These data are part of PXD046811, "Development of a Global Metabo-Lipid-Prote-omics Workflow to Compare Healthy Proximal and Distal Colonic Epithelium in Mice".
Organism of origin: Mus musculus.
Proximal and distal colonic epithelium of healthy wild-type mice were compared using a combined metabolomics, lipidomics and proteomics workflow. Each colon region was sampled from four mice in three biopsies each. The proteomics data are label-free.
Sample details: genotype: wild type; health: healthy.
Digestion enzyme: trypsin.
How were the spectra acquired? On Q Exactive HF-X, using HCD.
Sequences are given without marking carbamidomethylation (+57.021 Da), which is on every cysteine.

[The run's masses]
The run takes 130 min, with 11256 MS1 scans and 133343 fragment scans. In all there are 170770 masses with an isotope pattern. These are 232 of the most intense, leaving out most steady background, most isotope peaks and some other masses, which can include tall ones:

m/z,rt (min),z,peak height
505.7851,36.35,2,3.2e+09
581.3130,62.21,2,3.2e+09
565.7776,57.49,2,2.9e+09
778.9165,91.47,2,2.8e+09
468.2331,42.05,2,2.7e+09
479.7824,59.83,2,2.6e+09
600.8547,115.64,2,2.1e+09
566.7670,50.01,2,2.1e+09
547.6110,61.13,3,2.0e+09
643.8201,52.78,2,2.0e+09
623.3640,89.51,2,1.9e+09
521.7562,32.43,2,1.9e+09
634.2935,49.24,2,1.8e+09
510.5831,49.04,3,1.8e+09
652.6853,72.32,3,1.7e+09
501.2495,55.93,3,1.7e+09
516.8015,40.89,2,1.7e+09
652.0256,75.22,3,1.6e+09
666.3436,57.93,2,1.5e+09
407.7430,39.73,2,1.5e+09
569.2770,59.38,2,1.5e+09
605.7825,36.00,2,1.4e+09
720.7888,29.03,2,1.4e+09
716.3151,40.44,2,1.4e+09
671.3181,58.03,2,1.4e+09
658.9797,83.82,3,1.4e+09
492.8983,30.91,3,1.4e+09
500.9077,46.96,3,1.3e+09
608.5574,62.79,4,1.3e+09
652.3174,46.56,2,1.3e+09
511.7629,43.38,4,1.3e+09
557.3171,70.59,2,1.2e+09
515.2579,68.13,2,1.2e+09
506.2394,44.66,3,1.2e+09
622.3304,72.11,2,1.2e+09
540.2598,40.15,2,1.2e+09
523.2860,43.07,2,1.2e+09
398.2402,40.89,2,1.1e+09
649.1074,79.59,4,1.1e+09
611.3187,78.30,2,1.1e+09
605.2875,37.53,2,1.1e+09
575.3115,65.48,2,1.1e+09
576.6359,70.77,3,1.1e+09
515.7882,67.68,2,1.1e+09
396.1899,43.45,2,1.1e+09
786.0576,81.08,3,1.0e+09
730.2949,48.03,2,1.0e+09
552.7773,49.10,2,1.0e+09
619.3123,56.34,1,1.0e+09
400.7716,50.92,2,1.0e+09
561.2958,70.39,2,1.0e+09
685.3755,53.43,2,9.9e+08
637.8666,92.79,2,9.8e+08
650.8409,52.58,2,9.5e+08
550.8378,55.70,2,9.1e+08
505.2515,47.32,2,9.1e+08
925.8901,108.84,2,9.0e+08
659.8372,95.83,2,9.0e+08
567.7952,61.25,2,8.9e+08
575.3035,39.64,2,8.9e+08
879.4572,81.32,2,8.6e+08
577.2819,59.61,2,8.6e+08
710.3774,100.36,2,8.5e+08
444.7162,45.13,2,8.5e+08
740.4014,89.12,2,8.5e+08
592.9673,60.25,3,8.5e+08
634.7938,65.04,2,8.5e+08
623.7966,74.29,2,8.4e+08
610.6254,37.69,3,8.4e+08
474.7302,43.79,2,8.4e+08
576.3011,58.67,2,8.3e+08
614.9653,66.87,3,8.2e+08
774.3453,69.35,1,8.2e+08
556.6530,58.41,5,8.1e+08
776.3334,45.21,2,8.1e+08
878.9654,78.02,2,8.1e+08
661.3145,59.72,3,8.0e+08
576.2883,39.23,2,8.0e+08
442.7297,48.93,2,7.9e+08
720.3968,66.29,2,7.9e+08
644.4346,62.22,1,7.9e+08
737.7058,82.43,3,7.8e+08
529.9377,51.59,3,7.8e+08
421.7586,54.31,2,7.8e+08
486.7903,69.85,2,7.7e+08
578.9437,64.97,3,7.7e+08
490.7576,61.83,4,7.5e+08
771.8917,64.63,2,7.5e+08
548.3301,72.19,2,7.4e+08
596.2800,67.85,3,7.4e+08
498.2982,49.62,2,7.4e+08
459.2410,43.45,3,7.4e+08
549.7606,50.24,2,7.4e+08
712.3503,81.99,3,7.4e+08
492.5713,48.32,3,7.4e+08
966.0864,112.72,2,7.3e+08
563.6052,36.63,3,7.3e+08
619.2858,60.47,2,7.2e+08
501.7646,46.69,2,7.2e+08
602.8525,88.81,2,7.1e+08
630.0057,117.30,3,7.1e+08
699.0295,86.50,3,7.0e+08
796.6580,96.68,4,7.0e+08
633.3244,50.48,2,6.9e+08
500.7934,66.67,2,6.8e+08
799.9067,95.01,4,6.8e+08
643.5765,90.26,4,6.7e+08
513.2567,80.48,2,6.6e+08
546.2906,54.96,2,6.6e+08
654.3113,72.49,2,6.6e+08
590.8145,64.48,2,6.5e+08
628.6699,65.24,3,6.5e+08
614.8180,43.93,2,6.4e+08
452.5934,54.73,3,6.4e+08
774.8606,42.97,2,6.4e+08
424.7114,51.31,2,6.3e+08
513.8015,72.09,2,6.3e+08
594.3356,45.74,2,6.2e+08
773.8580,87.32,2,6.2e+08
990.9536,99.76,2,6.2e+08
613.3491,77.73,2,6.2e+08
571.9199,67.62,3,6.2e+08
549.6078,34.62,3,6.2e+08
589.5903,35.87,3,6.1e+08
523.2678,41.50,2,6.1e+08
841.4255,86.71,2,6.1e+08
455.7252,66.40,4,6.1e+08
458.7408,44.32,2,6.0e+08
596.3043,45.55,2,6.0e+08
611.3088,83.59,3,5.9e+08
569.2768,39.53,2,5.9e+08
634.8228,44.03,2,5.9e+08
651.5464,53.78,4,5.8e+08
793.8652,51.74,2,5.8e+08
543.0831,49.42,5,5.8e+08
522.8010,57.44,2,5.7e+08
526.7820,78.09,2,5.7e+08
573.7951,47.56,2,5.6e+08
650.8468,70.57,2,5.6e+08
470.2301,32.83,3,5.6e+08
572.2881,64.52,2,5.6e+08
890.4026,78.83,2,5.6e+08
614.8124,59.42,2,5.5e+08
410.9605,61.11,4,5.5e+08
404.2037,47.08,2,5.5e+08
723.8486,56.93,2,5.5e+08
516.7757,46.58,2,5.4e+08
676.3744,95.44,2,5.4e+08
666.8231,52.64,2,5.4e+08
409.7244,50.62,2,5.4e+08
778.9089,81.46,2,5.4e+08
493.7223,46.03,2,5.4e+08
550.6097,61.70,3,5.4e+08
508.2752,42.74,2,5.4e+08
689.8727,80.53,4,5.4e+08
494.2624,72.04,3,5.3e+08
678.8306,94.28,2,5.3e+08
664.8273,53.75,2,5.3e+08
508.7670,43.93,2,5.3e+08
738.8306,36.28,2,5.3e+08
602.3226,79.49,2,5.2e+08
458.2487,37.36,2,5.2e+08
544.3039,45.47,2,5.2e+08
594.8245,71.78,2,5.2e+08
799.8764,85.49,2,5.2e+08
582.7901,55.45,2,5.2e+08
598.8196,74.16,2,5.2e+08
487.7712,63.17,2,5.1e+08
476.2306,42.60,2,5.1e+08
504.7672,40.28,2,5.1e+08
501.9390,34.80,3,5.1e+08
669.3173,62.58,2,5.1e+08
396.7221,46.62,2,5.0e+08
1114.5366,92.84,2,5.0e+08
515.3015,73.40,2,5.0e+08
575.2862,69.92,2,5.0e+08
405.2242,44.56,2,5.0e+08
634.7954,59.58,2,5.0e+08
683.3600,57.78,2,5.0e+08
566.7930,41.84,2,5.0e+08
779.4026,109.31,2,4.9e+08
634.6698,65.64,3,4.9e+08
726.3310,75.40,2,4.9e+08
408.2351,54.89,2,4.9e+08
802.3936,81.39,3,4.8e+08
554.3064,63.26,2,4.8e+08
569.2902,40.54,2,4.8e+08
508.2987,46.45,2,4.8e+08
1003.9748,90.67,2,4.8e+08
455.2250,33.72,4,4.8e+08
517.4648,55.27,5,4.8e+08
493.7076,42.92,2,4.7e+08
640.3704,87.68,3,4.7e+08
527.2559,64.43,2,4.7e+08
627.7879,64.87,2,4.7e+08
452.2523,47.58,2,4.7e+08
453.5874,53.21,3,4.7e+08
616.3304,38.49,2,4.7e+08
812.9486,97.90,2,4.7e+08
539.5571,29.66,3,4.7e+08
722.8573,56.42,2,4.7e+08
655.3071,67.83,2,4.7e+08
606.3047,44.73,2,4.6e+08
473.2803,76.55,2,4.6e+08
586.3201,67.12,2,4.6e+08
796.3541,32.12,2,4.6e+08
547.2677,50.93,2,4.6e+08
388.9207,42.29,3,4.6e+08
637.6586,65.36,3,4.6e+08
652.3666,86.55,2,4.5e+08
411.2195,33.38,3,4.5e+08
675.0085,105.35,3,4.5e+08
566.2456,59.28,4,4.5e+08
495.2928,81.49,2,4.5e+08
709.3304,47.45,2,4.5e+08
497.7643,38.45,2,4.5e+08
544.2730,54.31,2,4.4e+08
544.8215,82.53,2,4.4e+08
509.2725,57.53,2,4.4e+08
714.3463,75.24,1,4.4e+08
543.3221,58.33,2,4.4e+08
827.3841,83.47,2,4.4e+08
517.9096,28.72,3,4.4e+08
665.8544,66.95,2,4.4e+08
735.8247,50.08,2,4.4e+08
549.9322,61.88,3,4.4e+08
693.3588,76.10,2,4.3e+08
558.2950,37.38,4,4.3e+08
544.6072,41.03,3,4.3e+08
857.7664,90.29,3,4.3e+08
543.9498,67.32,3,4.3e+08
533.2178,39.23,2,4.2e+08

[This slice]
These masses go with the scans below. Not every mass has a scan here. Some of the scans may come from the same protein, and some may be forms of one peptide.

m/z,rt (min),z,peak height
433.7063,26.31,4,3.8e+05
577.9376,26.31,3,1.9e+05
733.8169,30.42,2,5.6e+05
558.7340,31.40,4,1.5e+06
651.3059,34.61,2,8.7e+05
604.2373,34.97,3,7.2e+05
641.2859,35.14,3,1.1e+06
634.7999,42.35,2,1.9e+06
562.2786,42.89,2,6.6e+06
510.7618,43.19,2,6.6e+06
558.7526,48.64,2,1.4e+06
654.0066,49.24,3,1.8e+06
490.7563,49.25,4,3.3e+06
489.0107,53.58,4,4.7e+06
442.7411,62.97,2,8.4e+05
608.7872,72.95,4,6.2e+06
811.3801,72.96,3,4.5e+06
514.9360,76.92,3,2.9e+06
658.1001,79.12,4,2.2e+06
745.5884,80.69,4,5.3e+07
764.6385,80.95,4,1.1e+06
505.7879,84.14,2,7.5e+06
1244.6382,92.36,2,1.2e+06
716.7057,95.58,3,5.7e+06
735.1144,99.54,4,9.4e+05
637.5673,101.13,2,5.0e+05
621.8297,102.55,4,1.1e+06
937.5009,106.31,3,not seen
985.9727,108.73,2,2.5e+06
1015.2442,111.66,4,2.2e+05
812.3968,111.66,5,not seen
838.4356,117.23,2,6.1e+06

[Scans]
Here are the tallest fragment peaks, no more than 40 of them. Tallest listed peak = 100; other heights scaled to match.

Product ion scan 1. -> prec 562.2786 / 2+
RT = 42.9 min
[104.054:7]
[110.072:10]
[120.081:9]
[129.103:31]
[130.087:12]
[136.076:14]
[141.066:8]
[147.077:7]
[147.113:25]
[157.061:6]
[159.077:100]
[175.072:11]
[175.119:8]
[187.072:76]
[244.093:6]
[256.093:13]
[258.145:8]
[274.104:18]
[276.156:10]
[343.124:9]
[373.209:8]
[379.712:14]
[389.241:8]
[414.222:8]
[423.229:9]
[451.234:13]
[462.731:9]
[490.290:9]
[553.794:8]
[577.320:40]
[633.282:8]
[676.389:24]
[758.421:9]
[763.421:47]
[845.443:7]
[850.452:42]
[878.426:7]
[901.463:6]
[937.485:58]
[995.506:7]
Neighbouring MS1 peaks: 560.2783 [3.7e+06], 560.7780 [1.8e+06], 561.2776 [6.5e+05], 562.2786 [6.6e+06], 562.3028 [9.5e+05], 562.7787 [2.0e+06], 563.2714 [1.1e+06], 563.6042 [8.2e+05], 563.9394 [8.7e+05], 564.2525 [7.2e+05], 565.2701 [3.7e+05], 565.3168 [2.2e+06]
Annotated peaks:
m/z 147.113: y1
m/z 276.156: y2
m/z 389.241: y3
m/z 490.290: y4
m/z 577.320: y5
m/z 676.389: y6
m/z 763.421: y7
m/z 850.452: y8
m/z 937.485: y9
m/z 187.072: b2
m/z 274.104: b3
m/z 129.103: y1-H2O
m/z 130.087: y1-NH3
m/z 258.145: y2-H2O
m/z 373.209: y7-H2O 2+
m/z 256.093: b3-H2O
m/z 343.124: b4-H2O
m/z 159.077: a2
m/z 147.077: internal-SS-CO
m/z 157.061: internal-SS-H2O
m/z 175.072: internal-SS
Candidates: {"DASSSVSTLEK": 0.99}
From: Laminin subunit alpha-5 (Lama5, Q61001)

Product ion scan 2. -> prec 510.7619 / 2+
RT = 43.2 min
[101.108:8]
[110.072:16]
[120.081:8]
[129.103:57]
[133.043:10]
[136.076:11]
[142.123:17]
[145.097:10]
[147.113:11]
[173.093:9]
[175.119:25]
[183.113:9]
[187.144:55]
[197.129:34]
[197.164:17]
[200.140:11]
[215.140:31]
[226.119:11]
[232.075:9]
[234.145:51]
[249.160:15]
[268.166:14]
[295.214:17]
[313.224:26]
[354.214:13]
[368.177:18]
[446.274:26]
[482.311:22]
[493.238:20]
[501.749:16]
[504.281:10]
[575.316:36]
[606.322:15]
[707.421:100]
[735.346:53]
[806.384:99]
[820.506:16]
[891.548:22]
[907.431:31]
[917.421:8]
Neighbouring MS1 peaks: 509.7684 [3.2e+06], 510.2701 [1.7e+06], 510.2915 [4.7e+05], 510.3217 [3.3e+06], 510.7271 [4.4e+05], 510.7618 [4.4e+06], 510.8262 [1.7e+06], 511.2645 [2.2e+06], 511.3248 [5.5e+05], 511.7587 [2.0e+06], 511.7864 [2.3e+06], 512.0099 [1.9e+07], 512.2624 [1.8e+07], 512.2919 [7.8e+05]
Annotated peaks:
m/z 175.119: y1
m/z 446.274: y4
m/z 575.316: y5
m/z 735.346: y6
m/z 368.177: y6 2+
m/z 806.384: y7
m/z 907.431: y8
m/z 215.140: b2
m/z 197.129: b2-H2O
m/z 268.166: b3-H2O
m/z 187.144: a2
m/z 145.097: internal-TA-CO
m/z 173.093: internal-TA
m/z 232.075: internal-AC
m/z 133.043: C(cam) immonium
Candidates: {"LTACESLAR": 0.99}
From: Hepatocyte growth factor activator serine protease (Hgfac, Q9R098)
Looks chimeric with: KALPQPLPR, charge 2, m/z 510.32; its peaks: b2 200.140, b3 313.224, y4 482.311, y6 707.421, y7 820.506, y8 891.548

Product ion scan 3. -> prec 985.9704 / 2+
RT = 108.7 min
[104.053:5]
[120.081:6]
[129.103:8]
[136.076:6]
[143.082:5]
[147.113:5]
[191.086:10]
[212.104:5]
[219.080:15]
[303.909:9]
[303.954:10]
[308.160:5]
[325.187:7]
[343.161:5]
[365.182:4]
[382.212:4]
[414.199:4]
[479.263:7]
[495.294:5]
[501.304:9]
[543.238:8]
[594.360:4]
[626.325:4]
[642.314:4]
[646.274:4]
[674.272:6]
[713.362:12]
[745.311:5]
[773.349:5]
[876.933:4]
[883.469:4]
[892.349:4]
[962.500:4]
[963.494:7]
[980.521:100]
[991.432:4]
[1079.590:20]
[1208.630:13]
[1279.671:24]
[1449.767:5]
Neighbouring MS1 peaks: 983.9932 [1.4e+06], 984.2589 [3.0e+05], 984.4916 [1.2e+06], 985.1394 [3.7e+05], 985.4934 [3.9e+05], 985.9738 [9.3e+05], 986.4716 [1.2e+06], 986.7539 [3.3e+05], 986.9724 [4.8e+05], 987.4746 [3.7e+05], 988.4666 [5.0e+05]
Annotated peaks:
m/z 147.113: y1
m/z 479.263: y4
m/z 626.325: y5
m/z 713.362: y6
m/z 883.469: y8
m/z 980.521: y9
m/z 1079.590: y10
m/z 1208.630: y11
m/z 1279.671: y12
m/z 1449.767: y14
m/z 876.933: y17 2+
m/z 219.080: b2
m/z 892.349: b9
m/z 991.432: b10
m/z 129.103: y1-H2O
m/z 963.494: y9-NH3
m/z 191.086: a2
m/z 343.161: internal-N(deam)GGL
m/z 104.053: M immonium
m/z 120.081: F immonium
Candidates: {"SMMN(deam)GGLAEVPGLSFNFAK": 0.95}
From: Peroxisomal multifunctional enzyme type 2 (Hsd17b4, P51660)

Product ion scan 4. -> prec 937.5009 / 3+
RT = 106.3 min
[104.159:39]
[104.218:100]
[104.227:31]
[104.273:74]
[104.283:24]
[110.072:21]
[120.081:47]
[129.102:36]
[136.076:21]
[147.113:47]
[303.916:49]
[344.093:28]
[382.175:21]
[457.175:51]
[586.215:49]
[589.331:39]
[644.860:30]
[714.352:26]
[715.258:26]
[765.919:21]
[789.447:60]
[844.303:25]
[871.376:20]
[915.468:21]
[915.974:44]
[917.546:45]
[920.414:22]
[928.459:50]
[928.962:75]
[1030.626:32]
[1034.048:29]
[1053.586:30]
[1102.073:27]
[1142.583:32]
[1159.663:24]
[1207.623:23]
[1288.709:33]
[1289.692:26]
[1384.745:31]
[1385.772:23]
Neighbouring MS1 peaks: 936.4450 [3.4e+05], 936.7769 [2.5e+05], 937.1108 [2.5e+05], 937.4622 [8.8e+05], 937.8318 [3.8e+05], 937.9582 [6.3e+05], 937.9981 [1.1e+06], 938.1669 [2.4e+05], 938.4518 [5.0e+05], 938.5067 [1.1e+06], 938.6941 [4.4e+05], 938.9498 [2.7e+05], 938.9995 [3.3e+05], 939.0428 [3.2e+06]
Annotated peaks:
m/z 1053.586: y10
m/z 1384.745: y13
m/z 1102.073: y20 2+
m/z 1288.709: y23 2+
m/z 382.175: b3
m/z 1289.692: b11
m/z 110.072: H immonium
m/z 120.081: F immonium
m/z 136.076: Y immonium
Candidates: {"YAFLLHGYQPVHPSFPVEVLINGGR": 0.90}
From: Laminin subunit alpha-5 (Lama5, Q61001)

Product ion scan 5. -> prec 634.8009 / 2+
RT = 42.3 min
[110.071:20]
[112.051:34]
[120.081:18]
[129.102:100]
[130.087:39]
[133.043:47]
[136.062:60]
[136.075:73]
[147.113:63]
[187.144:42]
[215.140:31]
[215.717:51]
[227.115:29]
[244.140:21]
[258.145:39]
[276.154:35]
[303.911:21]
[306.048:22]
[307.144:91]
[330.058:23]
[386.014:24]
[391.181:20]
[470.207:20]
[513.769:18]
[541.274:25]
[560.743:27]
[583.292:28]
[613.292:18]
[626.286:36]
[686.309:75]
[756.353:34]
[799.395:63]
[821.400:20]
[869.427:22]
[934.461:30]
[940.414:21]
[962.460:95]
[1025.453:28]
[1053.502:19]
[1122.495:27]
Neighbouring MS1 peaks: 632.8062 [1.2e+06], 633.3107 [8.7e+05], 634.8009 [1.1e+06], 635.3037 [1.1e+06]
Annotated peaks:
m/z 147.113: y1
m/z 307.144: y2
m/z 470.207: y3
m/z 583.292: y4
m/z 1025.453: y8
m/z 244.140: b2
m/z 686.309: b6
m/z 799.395: b7
m/z 962.460: b8
m/z 1122.495: b9
m/z 129.102: y1-H2O
m/z 130.087: y1-NH3
m/z 227.115: b2-NH3
m/z 934.461: a8
m/z 626.286: prec-NH3 2+
m/z 133.043: C(cam) immonium
m/z 136.075: Y immonium
Candidates: {"SRPTEDLYCK": 0.99}
From: Laminin subunit alpha-5 (Lama5, Q61001)

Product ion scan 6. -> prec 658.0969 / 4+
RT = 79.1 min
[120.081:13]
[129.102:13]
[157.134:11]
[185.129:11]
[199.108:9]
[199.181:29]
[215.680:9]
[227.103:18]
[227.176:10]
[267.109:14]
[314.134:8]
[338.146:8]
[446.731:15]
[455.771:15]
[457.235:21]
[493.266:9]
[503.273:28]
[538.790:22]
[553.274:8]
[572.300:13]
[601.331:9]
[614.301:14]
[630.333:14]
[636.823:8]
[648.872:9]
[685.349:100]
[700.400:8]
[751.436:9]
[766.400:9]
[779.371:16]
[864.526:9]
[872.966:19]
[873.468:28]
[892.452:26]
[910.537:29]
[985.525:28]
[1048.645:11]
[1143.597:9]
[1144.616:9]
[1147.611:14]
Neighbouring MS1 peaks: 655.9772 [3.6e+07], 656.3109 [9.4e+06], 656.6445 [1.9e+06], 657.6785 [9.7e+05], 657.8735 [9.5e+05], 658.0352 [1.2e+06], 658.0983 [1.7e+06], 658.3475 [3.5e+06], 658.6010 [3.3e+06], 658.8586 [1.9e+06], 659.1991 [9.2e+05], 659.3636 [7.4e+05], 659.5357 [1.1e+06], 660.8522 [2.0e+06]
Annotated peaks:
m/z 985.525: y9
m/z 493.266: y9 2+
m/z 1143.597: y11
m/z 572.300: y11 2+
m/z 636.823: y12 2+
m/z 685.349: y13 2+
m/z 457.235: y13 3+
m/z 553.274: b5
m/z 779.371: b7
m/z 892.452: b8
m/z 446.731: b8 2+
m/z 503.273: b9 2+
m/z 538.790: b10 2+
m/z 1147.611: b11
m/z 129.102: y1-H2O
m/z 1144.616: y22-H2O 2+
m/z 157.134: internal-LA-CO
m/z 185.129: internal-LA
m/z 199.108: internal-TP
m/z 199.181: internal-IL-CO
m/z 227.103: internal-PE
m/z 227.176: internal-IL
m/z 314.134: internal-PES
Candidates: {"VHSQTPEILAALPESAPAVRPTCGK": 0.90}
From: Hepatocyte growth factor activator serine protease (Hgfac, Q9R098)

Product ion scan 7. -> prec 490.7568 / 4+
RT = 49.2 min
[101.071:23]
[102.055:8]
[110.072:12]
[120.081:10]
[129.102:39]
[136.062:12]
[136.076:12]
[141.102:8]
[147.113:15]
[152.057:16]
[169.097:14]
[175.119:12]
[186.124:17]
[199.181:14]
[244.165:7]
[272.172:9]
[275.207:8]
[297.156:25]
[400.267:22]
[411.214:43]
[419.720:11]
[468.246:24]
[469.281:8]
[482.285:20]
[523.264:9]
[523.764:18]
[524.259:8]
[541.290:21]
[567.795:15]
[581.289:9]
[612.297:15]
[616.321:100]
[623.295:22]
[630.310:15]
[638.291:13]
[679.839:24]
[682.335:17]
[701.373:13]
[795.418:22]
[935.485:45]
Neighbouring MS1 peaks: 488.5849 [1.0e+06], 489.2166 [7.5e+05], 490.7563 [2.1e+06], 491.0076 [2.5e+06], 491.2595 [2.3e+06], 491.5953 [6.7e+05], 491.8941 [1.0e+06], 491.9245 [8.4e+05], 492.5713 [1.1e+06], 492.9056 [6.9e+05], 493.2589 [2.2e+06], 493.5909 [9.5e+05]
Annotated peaks:
m/z 175.119: y1
m/z 272.172: y2
m/z 400.267: y3
m/z 701.373: y5
m/z 419.720: y6 2+
m/z 935.485: y7
m/z 468.246: y7 2+
m/z 567.795: y9 2+
m/z 616.321: y10 2+
m/z 411.214: y10 3+
m/z 795.418: y14 2+
m/z 630.310: b6
m/z 523.764: y8-NH3 2+
m/z 612.297: b6-H2O
m/z 141.102: internal-PA-CO
m/z 169.097: internal-PA
m/z 297.156: internal-PAQ
m/z 101.071: Q immonium
m/z 102.055: E immonium
m/z 110.072: H immonium
Candidates: {"LEQSTAVPAQPHWDKPR": 0.99}
From: Presequence protease, mitochondrial (Pitrm1, Q8K411)

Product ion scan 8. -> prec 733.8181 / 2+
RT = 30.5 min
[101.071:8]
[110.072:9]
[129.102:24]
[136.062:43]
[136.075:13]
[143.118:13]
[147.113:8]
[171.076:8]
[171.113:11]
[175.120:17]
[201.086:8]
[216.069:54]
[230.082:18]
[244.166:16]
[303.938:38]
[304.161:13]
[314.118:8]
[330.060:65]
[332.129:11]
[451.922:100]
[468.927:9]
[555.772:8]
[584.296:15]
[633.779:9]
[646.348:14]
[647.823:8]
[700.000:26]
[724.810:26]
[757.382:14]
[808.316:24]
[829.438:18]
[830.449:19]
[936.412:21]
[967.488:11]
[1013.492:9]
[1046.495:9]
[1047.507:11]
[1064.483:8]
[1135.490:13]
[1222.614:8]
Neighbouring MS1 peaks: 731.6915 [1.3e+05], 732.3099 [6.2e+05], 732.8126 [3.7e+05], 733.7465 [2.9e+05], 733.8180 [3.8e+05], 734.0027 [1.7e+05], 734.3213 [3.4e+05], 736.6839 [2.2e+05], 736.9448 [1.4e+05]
Annotated peaks:
m/z 175.120: y1
m/z 304.161: y2
m/z 808.316: y6
m/z 936.412: y7
m/z 1064.483: y8
m/z 1135.490: y9
m/z 633.779: y10 2+
m/z 201.086: b2
m/z 332.129: b3
m/z 314.118: b3-H2O
m/z 724.810: prec-H2O 2+
m/z 101.071: Q immonium
Candidates: {"EAMAQKEDMEER": 0.99}
From: Liprin-alpha 1 (Ppfia1, B8QI33)

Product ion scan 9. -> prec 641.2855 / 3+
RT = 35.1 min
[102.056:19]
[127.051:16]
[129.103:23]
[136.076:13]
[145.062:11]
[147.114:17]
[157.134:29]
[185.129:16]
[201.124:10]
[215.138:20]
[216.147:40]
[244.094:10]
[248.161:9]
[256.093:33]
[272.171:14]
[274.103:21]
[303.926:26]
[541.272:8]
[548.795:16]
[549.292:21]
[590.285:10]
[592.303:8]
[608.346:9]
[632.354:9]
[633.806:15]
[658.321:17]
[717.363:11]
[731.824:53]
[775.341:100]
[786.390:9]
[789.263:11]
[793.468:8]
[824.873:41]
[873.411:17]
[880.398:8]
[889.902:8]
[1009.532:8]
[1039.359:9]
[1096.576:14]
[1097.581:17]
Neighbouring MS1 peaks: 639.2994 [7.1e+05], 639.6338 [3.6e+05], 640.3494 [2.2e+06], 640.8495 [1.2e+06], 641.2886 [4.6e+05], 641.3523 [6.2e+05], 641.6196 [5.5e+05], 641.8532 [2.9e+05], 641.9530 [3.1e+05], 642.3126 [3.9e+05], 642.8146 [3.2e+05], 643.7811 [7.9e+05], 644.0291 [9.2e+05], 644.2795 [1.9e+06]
Annotated peaks:
m/z 147.114: y1
m/z 590.285: y6
m/z 731.824: y14 2+
m/z 775.341: y15 2+
m/z 824.873: y16 2+
m/z 145.062: b2
m/z 274.103: b3
m/z 129.103: y1-H2O
m/z 880.398: y17-H2O 2+
m/z 127.051: b2-H2O
m/z 256.093: b3-H2O
m/z 102.056: E immonium
Candidates: {"GSEVSPRPGSCSMGPSSDK": 0.90}
From: Semaphorin-4A (Sema4a, Q62178)

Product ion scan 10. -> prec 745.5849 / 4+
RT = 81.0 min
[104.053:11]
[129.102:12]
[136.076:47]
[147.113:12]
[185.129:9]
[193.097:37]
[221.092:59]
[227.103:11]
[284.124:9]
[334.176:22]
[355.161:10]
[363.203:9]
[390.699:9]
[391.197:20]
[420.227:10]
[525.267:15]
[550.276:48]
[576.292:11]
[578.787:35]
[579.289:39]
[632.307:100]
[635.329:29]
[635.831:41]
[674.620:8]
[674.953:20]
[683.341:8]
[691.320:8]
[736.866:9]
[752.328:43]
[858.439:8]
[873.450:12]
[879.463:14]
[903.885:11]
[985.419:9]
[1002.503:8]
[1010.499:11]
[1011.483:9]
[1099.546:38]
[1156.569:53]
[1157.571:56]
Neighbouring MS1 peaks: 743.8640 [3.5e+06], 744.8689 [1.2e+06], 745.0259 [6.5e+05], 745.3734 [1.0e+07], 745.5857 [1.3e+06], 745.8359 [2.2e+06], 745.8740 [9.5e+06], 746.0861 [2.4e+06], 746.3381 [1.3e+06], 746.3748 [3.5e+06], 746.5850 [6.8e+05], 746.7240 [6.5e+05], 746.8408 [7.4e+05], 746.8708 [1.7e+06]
Annotated peaks:
m/z 576.292: y4
m/z 691.320: y5
m/z 752.328: y12 2+
m/z 903.885: y15 2+
m/z 985.419: y16 2+
m/z 683.341: b5
m/z 390.699: b6 2+
m/z 879.463: b7
m/z 1010.499: b8
m/z 104.053: M immonium
m/z 136.076: Y immonium
Candidates: {"YKVEYPVMYSTDPENGHMFN(deam)CIQR": 0.60, "YKVEYPVMYSTDPEN(deam)GHMFNCIQR": 0.25, "none of these": 0.15}
From: Glutathione S-transferase 3, mitochondrial (Mgst3, Q9CPU4)

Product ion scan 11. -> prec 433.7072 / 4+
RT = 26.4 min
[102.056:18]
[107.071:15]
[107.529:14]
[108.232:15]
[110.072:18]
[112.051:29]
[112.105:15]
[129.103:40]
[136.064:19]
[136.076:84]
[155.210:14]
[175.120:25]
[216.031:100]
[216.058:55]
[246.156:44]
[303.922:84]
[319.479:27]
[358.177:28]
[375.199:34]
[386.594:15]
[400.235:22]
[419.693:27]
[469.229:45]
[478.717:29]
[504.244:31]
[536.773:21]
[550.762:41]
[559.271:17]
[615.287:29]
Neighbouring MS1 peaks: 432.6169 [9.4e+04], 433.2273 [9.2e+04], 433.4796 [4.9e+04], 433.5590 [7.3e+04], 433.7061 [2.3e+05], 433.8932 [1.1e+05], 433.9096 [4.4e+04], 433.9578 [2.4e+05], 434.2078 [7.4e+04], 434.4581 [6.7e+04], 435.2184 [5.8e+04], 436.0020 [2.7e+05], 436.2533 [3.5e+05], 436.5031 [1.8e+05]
Annotated peaks:
m/z 175.120: y1
m/z 246.156: y2
m/z 375.199: y3
m/z 504.244: y4
m/z 419.693: b7 2+
m/z 469.229: b8 2+
m/z 550.762: b9 2+
m/z 358.177: y3-NH3
m/z 102.056: E immonium
m/z 110.072: H immonium
m/z 136.076: Y immonium
Candidates: {"DGHRKEDVYQEEAR": 0.99}
From: Zinc finger CCCH domain-containing protein 13 (Zc3h13, E9Q784)

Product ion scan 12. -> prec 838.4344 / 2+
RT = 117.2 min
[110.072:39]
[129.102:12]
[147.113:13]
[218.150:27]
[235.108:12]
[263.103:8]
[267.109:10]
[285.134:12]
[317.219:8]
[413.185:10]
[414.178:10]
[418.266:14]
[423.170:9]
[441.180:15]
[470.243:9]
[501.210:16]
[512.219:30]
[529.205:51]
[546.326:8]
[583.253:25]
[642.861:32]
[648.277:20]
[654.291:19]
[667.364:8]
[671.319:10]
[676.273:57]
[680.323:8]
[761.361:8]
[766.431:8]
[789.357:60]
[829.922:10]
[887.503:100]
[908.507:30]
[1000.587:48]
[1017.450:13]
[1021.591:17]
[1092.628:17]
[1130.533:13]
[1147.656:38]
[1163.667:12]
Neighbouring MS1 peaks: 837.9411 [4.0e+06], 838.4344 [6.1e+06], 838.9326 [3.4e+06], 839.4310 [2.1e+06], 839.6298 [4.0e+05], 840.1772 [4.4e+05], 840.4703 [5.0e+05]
Annotated peaks: none made
Candidates: not identified

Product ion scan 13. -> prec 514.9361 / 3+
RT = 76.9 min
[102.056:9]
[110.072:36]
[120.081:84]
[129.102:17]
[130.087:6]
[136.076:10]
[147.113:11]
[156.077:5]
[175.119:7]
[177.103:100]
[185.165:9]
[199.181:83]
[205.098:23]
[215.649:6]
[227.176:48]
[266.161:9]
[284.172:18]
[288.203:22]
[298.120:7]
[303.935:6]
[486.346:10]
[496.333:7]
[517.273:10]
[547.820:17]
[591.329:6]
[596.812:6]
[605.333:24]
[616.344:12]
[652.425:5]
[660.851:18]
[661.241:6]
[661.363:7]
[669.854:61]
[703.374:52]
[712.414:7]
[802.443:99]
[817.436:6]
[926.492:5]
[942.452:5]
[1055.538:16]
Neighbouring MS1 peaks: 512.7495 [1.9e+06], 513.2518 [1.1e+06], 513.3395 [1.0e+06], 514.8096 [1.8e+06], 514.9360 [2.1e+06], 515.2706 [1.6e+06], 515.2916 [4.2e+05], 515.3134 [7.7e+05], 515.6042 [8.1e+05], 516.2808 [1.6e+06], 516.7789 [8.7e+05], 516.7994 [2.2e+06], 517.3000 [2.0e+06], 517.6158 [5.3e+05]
Annotated peaks:
m/z 147.113: y1
m/z 284.172: y2
m/z 547.820: y9 2+
m/z 605.333: y10 2+
m/z 669.854: y11 2+
m/z 205.098: b2
m/z 129.102: y1-H2O
m/z 130.087: y1-NH3
m/z 266.161: y2-H2O
m/z 660.851: y11-H2O 2+
m/z 177.103: a2
m/z 199.181: internal-LL-CO
m/z 227.176: internal-LL
m/z 102.056: E immonium
m/z 110.072: H immonium
m/z 120.081: F immonium
Candidates: {"GFEDDRIEALLHK": 0.90}
From: Presequence protease, mitochondrial (Pitrm1, Q8K411)

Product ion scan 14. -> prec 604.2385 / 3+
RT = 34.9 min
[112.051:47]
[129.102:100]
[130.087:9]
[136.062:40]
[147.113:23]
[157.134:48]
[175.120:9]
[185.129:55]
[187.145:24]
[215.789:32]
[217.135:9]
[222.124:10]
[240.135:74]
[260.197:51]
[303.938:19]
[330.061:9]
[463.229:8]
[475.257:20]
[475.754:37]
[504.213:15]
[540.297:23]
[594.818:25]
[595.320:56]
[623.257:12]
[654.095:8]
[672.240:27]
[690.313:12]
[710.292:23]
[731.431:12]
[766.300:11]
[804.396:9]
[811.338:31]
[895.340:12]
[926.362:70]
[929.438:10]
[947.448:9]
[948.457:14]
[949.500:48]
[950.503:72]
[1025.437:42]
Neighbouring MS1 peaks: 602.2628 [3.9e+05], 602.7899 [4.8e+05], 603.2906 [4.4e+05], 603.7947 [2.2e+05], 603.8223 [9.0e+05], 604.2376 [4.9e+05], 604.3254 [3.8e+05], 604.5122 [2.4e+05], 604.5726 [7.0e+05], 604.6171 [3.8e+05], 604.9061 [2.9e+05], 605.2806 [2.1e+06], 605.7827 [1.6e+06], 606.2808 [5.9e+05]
Annotated peaks:
m/z 147.113: y1
m/z 766.300: y6
m/z 895.340: y7
m/z 672.240: b6
m/z 129.102: y1-H2O
m/z 130.087: y1-NH3
Candidates: {"THTGDCPFECNQCGK": 0.90}
From: Zinc finger protein 37 (Zfp37, P17141)

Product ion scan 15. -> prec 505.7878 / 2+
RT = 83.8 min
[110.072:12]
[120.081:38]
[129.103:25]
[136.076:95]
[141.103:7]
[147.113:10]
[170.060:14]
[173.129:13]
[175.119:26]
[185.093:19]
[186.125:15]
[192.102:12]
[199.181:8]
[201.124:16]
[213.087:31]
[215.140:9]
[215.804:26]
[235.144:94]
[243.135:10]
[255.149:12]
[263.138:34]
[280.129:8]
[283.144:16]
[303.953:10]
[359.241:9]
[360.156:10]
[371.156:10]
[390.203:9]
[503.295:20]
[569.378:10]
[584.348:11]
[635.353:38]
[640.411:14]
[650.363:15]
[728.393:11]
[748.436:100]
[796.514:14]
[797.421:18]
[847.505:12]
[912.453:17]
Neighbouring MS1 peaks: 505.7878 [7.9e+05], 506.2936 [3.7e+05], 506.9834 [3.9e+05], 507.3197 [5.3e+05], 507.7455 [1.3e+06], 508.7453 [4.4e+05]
Annotated peaks:
m/z 175.119: y1
m/z 359.241: y3
m/z 635.353: y5
m/z 748.436: y6
m/z 847.505: y7
m/z 263.138: b2
m/z 235.144: a2
m/z 215.140: internal-IE-CO
m/z 243.135: internal-IE
m/z 390.203: internal-IEF
m/z 120.081: F immonium
m/z 136.076: Y immonium
Candidates: {"YVIEFIAR": 0.99}
From: Kininogen-1 (Kng1, O08677)

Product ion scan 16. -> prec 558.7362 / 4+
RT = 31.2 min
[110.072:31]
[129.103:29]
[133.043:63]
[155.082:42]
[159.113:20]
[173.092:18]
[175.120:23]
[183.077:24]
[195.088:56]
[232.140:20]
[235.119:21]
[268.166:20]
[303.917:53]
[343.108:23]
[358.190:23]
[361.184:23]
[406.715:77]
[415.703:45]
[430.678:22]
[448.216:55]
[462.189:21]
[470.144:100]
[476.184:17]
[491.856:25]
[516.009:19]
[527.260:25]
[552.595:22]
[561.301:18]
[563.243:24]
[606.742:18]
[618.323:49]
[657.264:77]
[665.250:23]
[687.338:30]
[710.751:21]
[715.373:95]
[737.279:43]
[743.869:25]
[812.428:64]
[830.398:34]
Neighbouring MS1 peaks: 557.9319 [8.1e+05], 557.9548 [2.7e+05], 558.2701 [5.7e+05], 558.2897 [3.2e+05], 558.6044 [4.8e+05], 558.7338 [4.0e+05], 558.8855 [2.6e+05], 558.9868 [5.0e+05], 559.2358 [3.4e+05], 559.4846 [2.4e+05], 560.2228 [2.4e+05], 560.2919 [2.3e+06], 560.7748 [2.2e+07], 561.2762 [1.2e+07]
Annotated peaks:
m/z 175.120: y1
m/z 361.184: y3
m/z 448.216: y4
m/z 561.301: y5
m/z 618.323: y6
m/z 715.373: y7
m/z 358.190: y7 2+
m/z 812.428: y8
m/z 406.715: y8 2+
m/z 195.088: b2
m/z 470.144: b4
m/z 710.751: b12 2+
m/z 155.082: internal-PG
m/z 235.119: internal-PH
m/z 268.166: internal-PGL
m/z 110.072: H immonium
m/z 133.043: C(cam) immonium
Candidates: {"GHCDPHTGHCTCPPGLSGER": 0.90}
From: Laminin subunit alpha-5 (Lama5, Q61001)

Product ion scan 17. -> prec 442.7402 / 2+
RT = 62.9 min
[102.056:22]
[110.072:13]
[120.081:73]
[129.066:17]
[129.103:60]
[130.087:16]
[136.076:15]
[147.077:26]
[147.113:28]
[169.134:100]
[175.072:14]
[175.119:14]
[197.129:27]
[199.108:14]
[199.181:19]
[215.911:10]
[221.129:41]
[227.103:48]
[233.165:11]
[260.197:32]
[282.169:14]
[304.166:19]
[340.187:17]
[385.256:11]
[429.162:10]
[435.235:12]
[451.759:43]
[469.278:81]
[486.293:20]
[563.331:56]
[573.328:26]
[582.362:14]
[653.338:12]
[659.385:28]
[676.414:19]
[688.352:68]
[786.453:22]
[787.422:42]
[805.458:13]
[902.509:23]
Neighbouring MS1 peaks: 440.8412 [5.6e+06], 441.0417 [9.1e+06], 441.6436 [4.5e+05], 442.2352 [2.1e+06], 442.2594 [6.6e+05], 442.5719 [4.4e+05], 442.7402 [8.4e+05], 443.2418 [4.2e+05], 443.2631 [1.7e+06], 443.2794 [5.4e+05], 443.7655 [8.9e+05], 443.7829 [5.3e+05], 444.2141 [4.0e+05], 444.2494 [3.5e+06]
Annotated peaks:
m/z 147.113: y1
m/z 260.197: y2
m/z 486.293: y4
m/z 573.328: y5
m/z 688.352: y6
m/z 787.422: y7
m/z 197.129: b2
m/z 129.103: y1-H2O
m/z 130.087: y1-NH3
m/z 169.134: a2
m/z 340.187: internal-PEL
m/z 429.162: internal-DSPE
m/z 102.056: E immonium
Candidates: {"PVDSPELK": 0.99}
From: Kininogen-1 (Kng1, O08677)

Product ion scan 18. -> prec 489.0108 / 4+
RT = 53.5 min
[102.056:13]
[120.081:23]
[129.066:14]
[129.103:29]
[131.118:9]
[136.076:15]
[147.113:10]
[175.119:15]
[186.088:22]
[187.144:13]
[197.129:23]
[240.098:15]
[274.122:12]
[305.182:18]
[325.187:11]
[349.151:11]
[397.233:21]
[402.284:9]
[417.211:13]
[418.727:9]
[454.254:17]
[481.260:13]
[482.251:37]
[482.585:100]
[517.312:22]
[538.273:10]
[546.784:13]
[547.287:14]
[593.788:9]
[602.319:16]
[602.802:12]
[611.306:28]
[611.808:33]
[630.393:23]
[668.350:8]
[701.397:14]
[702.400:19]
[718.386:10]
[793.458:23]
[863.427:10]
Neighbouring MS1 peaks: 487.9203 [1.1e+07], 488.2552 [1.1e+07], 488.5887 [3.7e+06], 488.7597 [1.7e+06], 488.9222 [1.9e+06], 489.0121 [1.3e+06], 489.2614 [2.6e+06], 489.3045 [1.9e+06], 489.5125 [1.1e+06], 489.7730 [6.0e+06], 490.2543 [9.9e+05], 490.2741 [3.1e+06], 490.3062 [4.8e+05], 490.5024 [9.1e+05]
Annotated peaks:
m/z 147.113: y1
m/z 718.386: y13 2+
m/z 129.103: y1-H2O
m/z 240.098: b2-H2O
m/z 102.056: a1
m/z 120.081: F immonium
Candidates: {"EQLFAVNHDKLTSVSHK": 0.60, "none of these": 0.40}
From: Presequence protease, mitochondrial (Pitrm1, Q8K411), if the peptide is right

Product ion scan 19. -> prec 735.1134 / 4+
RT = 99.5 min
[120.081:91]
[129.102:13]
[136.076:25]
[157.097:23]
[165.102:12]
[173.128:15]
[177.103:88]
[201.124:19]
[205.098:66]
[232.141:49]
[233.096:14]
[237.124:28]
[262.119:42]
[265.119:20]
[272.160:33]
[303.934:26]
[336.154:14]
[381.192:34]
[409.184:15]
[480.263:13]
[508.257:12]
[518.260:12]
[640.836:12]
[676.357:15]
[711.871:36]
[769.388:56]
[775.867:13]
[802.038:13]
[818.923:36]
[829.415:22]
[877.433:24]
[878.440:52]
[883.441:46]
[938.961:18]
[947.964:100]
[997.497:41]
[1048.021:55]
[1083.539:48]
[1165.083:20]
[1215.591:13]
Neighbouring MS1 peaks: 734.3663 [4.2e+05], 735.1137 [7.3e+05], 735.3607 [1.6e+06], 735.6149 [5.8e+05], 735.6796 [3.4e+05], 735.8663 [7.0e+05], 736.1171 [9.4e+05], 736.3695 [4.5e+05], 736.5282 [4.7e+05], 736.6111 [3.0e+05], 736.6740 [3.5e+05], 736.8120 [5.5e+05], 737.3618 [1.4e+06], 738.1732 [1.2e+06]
Annotated peaks:
m/z 232.141: y2
m/z 640.836: y11 2+
m/z 676.357: y12 2+
m/z 711.871: y13 2+
m/z 769.388: y14 2+
m/z 818.923: y15 2+
m/z 883.441: y16 2+
m/z 947.964: y17 2+
m/z 997.497: y18 2+
m/z 1048.021: y19 2+
m/z 1083.539: y20 2+
m/z 1165.083: y21 2+
m/z 1215.591: y22 2+
m/z 205.098: b2
m/z 262.119: b3
m/z 409.184: b4
m/z 508.257: b5
m/z 938.961: y17-H2O 2+
m/z 177.103: a2
m/z 381.192: a4
m/z 480.263: a5
m/z 173.128: internal-VT-CO
m/z 201.124: internal-VT
m/z 237.124: internal-TY-CO
m/z 265.119: internal-TY
m/z 272.160: internal-ATV
m/z 336.154: internal-TYA
m/z 120.081: F immonium
m/z 136.076: Y immonium
Candidates: {"GFGFVTYATVEEVDAAMNARPHKVDGR": 0.99}
From: Heterogeneous nuclear ribonucleoprotein A1 (Hnrnpa1, P49312)

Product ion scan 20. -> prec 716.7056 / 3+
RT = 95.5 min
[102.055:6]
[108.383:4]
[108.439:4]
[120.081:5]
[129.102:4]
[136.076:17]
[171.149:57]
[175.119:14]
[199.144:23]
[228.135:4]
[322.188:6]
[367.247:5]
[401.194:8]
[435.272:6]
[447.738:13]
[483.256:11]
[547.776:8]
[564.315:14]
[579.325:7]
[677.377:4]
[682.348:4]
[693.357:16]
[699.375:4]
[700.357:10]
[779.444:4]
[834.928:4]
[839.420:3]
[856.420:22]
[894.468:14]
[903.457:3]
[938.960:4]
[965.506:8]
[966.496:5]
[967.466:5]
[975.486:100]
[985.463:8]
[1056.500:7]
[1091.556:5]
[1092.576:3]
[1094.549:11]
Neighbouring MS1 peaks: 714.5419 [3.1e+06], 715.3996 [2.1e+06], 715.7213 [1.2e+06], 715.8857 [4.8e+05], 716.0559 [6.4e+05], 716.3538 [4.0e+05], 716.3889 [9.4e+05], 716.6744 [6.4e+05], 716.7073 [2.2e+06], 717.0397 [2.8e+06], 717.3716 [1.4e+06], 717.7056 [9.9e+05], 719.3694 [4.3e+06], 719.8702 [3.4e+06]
Annotated peaks:
m/z 175.119: y1
m/z 322.188: y2
m/z 435.272: y3
m/z 564.315: y4
m/z 693.357: y5
m/z 856.420: y6
m/z 985.463: y7
m/z 1056.500: y8
m/z 975.486: y16 2+
m/z 199.144: b2
m/z 171.149: a2
m/z 367.247: internal-PIR
m/z 579.325: internal-PIRPD
m/z 102.055: E immonium
m/z 120.081: F immonium
m/z 136.076: Y immonium
Candidates: {"VVPIRPDLSDAEYEELFR": 0.99}
From: Gamma-glutamyl hydrolase (Ggh, Q9Z0L8)

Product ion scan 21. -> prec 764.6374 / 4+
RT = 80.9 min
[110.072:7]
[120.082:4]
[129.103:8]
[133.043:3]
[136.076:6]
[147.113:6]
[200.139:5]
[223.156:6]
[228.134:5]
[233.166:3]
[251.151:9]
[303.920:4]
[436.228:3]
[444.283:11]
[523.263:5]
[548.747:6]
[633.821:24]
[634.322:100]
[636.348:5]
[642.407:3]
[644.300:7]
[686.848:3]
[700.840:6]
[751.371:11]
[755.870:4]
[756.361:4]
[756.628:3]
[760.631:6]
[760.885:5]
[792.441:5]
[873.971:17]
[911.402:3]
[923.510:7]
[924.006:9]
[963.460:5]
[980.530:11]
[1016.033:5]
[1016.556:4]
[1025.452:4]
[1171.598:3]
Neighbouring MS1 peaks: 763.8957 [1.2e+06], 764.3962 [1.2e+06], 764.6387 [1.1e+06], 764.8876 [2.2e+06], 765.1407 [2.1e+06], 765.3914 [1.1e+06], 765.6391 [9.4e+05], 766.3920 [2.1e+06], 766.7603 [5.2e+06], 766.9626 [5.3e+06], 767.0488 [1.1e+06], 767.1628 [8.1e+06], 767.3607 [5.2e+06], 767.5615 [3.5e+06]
Annotated peaks:
m/z 147.113: y1
m/z 444.283: y4
m/z 792.441: y13 2+
m/z 873.971: y14 2+
m/z 923.510: y15 2+
m/z 980.530: y16 2+
m/z 251.151: b2
m/z 436.228: b4
m/z 523.263: b5
m/z 636.348: b6
m/z 751.371: b7
m/z 911.402: b8
m/z 1025.452: b9
m/z 548.747: b10 2+
m/z 129.103: y1-H2O
m/z 223.156: a2
m/z 110.072: H immonium
m/z 133.043: C(cam) immonium
m/z 136.076: Y immonium
m/z 924.006: y15 2+ M+1
Candidates: {"HLGQSLDCNANVYMRPWENKVVPTVK": 0.99}
From: Kininogen-1 (Kng1, O08677)

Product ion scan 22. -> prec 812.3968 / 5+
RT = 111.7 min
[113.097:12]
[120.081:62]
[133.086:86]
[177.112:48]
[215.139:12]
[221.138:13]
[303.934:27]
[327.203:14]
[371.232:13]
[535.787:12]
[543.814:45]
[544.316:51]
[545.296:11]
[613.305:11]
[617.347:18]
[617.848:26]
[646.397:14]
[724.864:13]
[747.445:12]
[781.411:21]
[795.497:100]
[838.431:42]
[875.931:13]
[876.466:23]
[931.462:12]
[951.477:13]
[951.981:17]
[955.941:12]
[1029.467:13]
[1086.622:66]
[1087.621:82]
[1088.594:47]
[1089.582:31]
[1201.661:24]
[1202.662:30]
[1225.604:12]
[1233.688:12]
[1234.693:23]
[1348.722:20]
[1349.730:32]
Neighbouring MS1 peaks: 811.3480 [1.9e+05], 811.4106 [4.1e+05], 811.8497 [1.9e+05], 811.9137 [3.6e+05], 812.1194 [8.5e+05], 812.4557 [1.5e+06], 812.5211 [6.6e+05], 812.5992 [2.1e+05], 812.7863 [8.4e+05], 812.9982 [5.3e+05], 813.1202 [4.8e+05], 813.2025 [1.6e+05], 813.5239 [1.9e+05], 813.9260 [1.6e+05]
Annotated peaks:
m/z 875.931: y15 2+
m/z 955.941: y16 2+
m/z 1029.467: y17 2+
m/z 724.864: b13 2+
m/z 781.411: b14 2+
m/z 838.431: b15 2+
m/z 951.477: b17 2+
m/z 371.232: y7-H2O 2+
m/z 120.081: F immonium
m/z 951.981: b17 2+ M+1
Candidates: {"HAEGQLSFIQHSLINPEVFCFADYPCHTVATDILK": 0.60, "none of these": 0.40}
From: CCR4-NOT transcription complex subunit 1 (Cnot1, Q6ZQ08), if the peptide is right
Looks chimeric with: VRELFVQSEIFPLETPAFAIK, charge 3, m/z 812.12; its peaks: y10 1086.622, b10 1201.661, y11 1233.688, b11 1348.722

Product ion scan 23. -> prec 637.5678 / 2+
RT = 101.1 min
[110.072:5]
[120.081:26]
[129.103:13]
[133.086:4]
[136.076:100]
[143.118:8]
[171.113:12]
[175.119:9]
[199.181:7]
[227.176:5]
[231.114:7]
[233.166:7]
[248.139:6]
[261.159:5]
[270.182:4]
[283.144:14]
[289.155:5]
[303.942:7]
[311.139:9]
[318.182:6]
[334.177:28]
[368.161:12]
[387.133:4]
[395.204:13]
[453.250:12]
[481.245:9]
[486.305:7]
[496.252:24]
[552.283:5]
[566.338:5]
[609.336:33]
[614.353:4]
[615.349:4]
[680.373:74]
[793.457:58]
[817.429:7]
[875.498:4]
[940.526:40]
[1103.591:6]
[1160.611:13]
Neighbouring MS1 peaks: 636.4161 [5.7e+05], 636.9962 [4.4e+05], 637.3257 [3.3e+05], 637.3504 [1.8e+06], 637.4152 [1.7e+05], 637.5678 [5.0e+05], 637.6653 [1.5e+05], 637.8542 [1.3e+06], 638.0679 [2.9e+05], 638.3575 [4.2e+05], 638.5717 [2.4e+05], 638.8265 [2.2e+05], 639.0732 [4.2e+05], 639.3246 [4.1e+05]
Annotated peaks: none made
Candidates: not identified
Some peaks fit a peptide that may have been co-isolated: LGYFLALTGYR, charge 2, m/z 637.35; its peaks: b2 171.113, y1 175.119, b3 334.177, y3 395.204, b4 481.245, y4 496.252, y5 609.336, y6 680.373, y7 793.457, y8 940.526, y9 1103.591, y10 1160.611

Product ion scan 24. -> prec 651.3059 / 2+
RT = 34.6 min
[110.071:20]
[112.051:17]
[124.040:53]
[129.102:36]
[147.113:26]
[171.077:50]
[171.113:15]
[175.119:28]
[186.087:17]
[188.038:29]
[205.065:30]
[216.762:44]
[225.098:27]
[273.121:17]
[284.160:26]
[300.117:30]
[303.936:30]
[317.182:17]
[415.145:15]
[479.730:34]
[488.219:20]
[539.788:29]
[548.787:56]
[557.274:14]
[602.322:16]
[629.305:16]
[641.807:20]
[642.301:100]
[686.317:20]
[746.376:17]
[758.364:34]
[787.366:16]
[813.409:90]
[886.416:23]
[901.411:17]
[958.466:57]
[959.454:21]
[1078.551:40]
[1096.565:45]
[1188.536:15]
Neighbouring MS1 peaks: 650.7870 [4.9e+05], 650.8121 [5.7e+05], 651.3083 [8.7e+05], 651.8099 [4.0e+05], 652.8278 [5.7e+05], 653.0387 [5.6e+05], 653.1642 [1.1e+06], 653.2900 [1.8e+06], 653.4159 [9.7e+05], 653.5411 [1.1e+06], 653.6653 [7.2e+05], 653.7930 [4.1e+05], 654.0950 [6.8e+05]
Annotated peaks:
m/z 175.119: y1
m/z 746.376: y8
m/z 958.466: y10
m/z 479.730: y10 2+
m/z 186.087: b2
m/z 273.121: b3
m/z 642.301: prec-H2O 2+
m/z 415.145: internal-PDDS
Candidates: {"QGSAPDDSGAGLAR": 0.90}
From: Protein FAM185A (Fam185a, Q7TPD2)

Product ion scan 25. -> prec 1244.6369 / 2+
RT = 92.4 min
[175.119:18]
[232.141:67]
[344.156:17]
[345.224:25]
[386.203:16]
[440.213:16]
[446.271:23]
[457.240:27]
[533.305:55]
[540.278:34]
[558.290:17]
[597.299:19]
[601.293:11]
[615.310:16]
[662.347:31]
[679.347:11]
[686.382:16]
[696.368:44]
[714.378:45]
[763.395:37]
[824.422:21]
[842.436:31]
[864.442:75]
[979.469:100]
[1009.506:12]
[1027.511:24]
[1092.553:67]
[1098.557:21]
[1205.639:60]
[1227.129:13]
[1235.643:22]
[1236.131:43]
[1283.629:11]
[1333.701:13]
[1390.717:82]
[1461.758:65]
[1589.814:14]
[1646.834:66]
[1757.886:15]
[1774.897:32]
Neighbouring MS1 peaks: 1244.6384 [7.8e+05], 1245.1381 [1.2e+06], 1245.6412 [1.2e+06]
Annotated peaks:
m/z 175.119: y1
m/z 232.141: y2
m/z 345.224: y3
m/z 446.271: y4
m/z 533.305: y5
m/z 662.347: y6
m/z 763.395: y7
m/z 864.442: y8
m/z 979.469: y9
m/z 1092.553: y10
m/z 1205.639: y11
m/z 1333.701: y12
m/z 1390.717: y13
m/z 1461.758: y14
m/z 1589.814: y15
m/z 1646.834: y16
m/z 1774.897: y17
m/z 386.203: b4
m/z 457.240: b5
m/z 558.290: b6
m/z 615.310: b7
m/z 714.378: b8
m/z 842.436: b9
m/z 1027.511: b11
m/z 1098.557: b12
m/z 1283.629: b14
m/z 440.213: b5-NH3
m/z 540.278: b6-H2O
m/z 597.299: b7-H2O
m/z 696.368: b8-H2O
m/z 824.422: b9-H2O
m/z 1009.506: b11-H2O
m/z 686.382: a8
m/z 1236.131: prec-NH3 2+
m/z 344.156: internal-GSQA
Candidates: {"LGSQATGVQGQAGQLLDTTESTLGR": 0.98}
From: Laminin subunit alpha-5 (Lama5, Q61001)

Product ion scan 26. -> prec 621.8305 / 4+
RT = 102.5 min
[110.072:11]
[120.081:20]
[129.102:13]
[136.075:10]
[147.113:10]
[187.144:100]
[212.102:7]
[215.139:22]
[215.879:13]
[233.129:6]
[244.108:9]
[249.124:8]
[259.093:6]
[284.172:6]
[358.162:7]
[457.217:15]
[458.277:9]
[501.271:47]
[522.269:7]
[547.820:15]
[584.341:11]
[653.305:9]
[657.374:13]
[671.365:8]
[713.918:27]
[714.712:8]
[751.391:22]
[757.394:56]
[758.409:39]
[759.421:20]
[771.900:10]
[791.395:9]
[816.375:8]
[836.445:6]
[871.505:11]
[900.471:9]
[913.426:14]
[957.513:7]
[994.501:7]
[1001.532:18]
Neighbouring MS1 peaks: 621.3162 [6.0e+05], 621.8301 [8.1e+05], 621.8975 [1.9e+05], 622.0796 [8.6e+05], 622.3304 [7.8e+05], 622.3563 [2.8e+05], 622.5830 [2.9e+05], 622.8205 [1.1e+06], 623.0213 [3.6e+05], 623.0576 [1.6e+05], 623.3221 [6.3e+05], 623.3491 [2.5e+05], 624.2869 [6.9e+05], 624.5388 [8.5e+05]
Compared with scan 13, the neutral mass is about 941.51 Da heavier. Recurring here: scan 13's y1, y2 and y9 2+.
Annotated peaks:
m/z 147.113: y1
m/z 284.172: y2
m/z 547.820: y9 2+
m/z 771.900: y13 2+
m/z 900.471: y15 2+
m/z 671.365: y17 3+
m/z 757.394: y19 3+
m/z 215.139: b2
m/z 129.102: y1-H2O
m/z 187.144: a2
m/z 259.093: internal-EE
m/z 358.162: internal-EEV
m/z 110.072: H immonium
m/z 120.081: F immonium
Candidates: {"TIEEVIEKGFEDDRIEALLHK": 0.90}
From: Presequence protease, mitochondrial (Pitrm1, Q8K411)

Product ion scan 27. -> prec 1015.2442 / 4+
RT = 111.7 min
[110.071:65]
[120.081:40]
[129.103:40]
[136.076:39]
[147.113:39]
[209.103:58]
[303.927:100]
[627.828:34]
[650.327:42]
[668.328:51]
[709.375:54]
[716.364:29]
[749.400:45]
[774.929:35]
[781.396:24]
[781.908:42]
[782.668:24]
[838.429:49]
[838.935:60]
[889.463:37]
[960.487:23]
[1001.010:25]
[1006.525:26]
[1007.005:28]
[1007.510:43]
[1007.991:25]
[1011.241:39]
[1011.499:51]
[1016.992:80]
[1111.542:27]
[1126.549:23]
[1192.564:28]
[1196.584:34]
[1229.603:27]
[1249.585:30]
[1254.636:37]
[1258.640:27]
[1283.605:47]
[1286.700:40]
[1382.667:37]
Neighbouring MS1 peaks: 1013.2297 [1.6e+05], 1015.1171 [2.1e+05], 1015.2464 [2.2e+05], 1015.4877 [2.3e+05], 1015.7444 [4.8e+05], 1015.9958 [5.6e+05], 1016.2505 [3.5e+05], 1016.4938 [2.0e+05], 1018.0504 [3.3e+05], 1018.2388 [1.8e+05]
Annotated peaks:
m/z 147.113: y1
m/z 1254.636: y11
m/z 627.828: y11 2+
m/z 209.103: b2
m/z 1111.542: b10
m/z 668.328: b12 2+
m/z 781.396: b14 2+
m/z 838.429: b15 2+
m/z 1001.010: b18 2+
m/z 129.103: y1-H2O
m/z 716.364: b13-NH3 2+
m/z 110.071: H immonium
m/z 120.081: F immonium
m/z 136.076: Y immonium
m/z 838.935: b15 2+ M+1
Candidates: {"HAEGQLSFIQHSLINPEVFCFADYPCHTVATDILK": 0.60, "none of these": 0.40}
From: CCR4-NOT transcription complex subunit 1 (Cnot1, Q6ZQ08), if the peptide is right

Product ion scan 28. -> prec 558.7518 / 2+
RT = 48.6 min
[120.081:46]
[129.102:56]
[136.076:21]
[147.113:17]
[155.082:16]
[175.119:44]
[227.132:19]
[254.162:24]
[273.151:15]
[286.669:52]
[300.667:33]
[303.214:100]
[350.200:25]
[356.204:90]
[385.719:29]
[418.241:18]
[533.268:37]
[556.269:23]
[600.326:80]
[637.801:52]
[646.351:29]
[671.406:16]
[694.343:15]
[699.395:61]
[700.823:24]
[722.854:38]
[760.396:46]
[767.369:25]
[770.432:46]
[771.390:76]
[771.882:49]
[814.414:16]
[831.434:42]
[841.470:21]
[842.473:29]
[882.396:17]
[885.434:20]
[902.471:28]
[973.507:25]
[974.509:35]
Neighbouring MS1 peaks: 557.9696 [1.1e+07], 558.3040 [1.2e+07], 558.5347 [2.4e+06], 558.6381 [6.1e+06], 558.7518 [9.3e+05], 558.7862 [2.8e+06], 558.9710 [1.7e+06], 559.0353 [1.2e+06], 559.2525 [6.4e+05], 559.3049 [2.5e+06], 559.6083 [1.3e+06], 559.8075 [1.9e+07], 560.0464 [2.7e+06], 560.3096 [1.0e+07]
Annotated peaks:
m/z 175.119: y1
m/z 767.369: y7
m/z 882.396: y8
m/z 120.081: F immonium
Candidates: {"FSDSGAETFR": 0.90}
From: Capping protein-inhibiting regulator of actin dynamics (Cracd, Q5PR69)
Looks chimeric with: RAQPFVAAANIDDKR, charge 3, m/z 557.97; its peaks: y2 303.214, b3 356.204, y3 418.241, y4 533.268, b5 600.326, y5 646.351, b6 699.395, y6 760.396, b7 770.432, y7 831.434, b8 841.470, y8 902.471, y9 973.507

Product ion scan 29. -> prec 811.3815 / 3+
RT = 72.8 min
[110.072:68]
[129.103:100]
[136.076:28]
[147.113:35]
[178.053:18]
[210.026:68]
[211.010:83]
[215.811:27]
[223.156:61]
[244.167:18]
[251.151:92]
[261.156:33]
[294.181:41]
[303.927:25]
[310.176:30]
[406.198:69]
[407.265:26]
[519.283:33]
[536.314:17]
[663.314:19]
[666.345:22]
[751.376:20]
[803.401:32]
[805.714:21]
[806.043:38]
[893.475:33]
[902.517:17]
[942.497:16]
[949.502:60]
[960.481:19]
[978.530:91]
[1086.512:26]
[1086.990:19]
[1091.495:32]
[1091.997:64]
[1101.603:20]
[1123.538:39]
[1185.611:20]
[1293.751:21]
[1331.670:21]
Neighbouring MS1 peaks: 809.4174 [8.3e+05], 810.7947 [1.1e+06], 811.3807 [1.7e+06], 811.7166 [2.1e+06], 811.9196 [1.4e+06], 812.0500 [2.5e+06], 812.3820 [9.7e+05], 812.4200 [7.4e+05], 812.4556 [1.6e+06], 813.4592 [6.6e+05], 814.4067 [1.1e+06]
Relative to scan 21, the neutral mass is about 623.40 Da lighter. The peaks in common include that scan's b2, b7 and y1.
Annotated peaks:
m/z 147.113: y1
m/z 261.156: y2
m/z 960.481: y7
m/z 1123.538: y8
m/z 1091.495: y18 2+
m/z 251.151: b2
m/z 751.376: b7
m/z 129.103: y1-H2O
m/z 223.156: a2
m/z 805.714: prec-NH3 3+
m/z 110.072: H immonium
m/z 136.076: Y immonium
m/z 806.043: prec-NH3 3+ M+1
m/z 1091.997: y18 2+ M+1
Candidates: {"HLGQSLDCNANVYMRPWENK": 0.90}
From: Kininogen-1 (Kng1, O08677)

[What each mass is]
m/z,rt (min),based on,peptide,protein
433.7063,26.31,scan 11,DGHRKEDVYQEEAR,Zc3h13
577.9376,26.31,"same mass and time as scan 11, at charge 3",DGHRKEDVYQEEAR,Zc3h13
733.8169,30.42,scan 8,EAMAQKEDMEER,Ppfia1
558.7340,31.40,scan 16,GHCDPHTGHCTCPPGLSGER,Lama5
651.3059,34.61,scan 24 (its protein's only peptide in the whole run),QGSAPDDSGAGLAR,Fam185a (rests on one peptide)
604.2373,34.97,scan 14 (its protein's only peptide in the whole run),THTGDCPFECNQCGK,Zfp37 (rests on one peptide)
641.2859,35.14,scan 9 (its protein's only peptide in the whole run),GSEVSPRPGSCSMGPSSDK,Sema4a (rests on one peptide)
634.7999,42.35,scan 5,SRPTEDLYCK,Lama5
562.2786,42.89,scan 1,DASSSVSTLEK,Lama5
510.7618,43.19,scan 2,LTACESLAR,Hgfac
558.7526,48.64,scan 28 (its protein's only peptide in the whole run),FSDSGAETFR,Cracd (rests on one peptide)
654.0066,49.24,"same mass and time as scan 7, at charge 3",LEQSTAVPAQPHWDKPR,Pitrm1
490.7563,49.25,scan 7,LEQSTAVPAQPHWDKPR,Pitrm1
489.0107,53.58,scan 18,EQLFAVNHDKLTSVSHK (uncertain),"Pitrm1, if the peptide is right"
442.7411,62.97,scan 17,PVDSPELK,Kng1
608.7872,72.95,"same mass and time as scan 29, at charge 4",HLGQSLDCNANVYMRPWENK,Kng1
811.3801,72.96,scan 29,HLGQSLDCNANVYMRPWENK,Kng1
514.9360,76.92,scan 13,GFEDDRIEALLHK,Pitrm1
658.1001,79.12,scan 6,VHSQTPEILAALPESAPAVRPTCGK,Hgfac
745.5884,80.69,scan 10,YKVEYPVMYSTDPENGHMFN(deam)CIQR (site uncertain),Mgst3
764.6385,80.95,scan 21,HLGQSLDCNANVYMRPWENKVVPTVK,Kng1
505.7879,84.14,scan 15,YVIEFIAR,Kng1
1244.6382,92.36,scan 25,LGSQATGVQGQAGQLLDTTESTLGR,Lama5
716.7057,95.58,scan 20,VVPIRPDLSDAEYEELFR,Ggh
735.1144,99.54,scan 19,GFGFVTYATVEEVDAAMNARPHKVDGR,Hnrnpa1
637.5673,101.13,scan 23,not assigned,-
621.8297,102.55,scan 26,TIEEVIEKGFEDDRIEALLHK,Pitrm1
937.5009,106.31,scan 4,YAFLLHGYQPVHPSFPVEVLINGGR,Lama5
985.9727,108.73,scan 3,SMMN(deam)GGLAEVPGLSFNFAK,Hsd17b4
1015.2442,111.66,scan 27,HAEGQLSFIQHSLINPEVFCFADYPCHTVATDILK (uncertain),"Cnot1, if the peptide is right"
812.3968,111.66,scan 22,HAEGQLSFIQHSLINPEVFCFADYPCHTVATDILK (uncertain),"Cnot1, if the peptide is right"
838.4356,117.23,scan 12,not assigned,-

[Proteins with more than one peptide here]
- Scans 1, 4, 5, 16 and 25: 5 peptides of Laminin subunit alpha-5 (Lama5, Q61001). These scans cover residues 79-88, 1304-1328, 2124-2143, 2252-2276 and 2680-2690 of its 3718 residues.
- Scans 2 and 6: 2 peptides of Hepatocyte growth factor activator serine protease (Hgfac, Q9R098). These scans cover residues 361-394 of its 653 residues.
- Scans 7, 13 and 26: 3 peptides of Presequence protease, mitochondrial (Pitrm1, Q8K411). These scans cover residues 291-307 and 411-431 of its 1036 residues. Scan 18 may belong here too.
- Scans 15, 17, 21 and 29: 4 peptides of Kininogen-1 (Kng1, O08677). These scans cover residues 271-278, 316-323 and 343-368 of its 661 residues.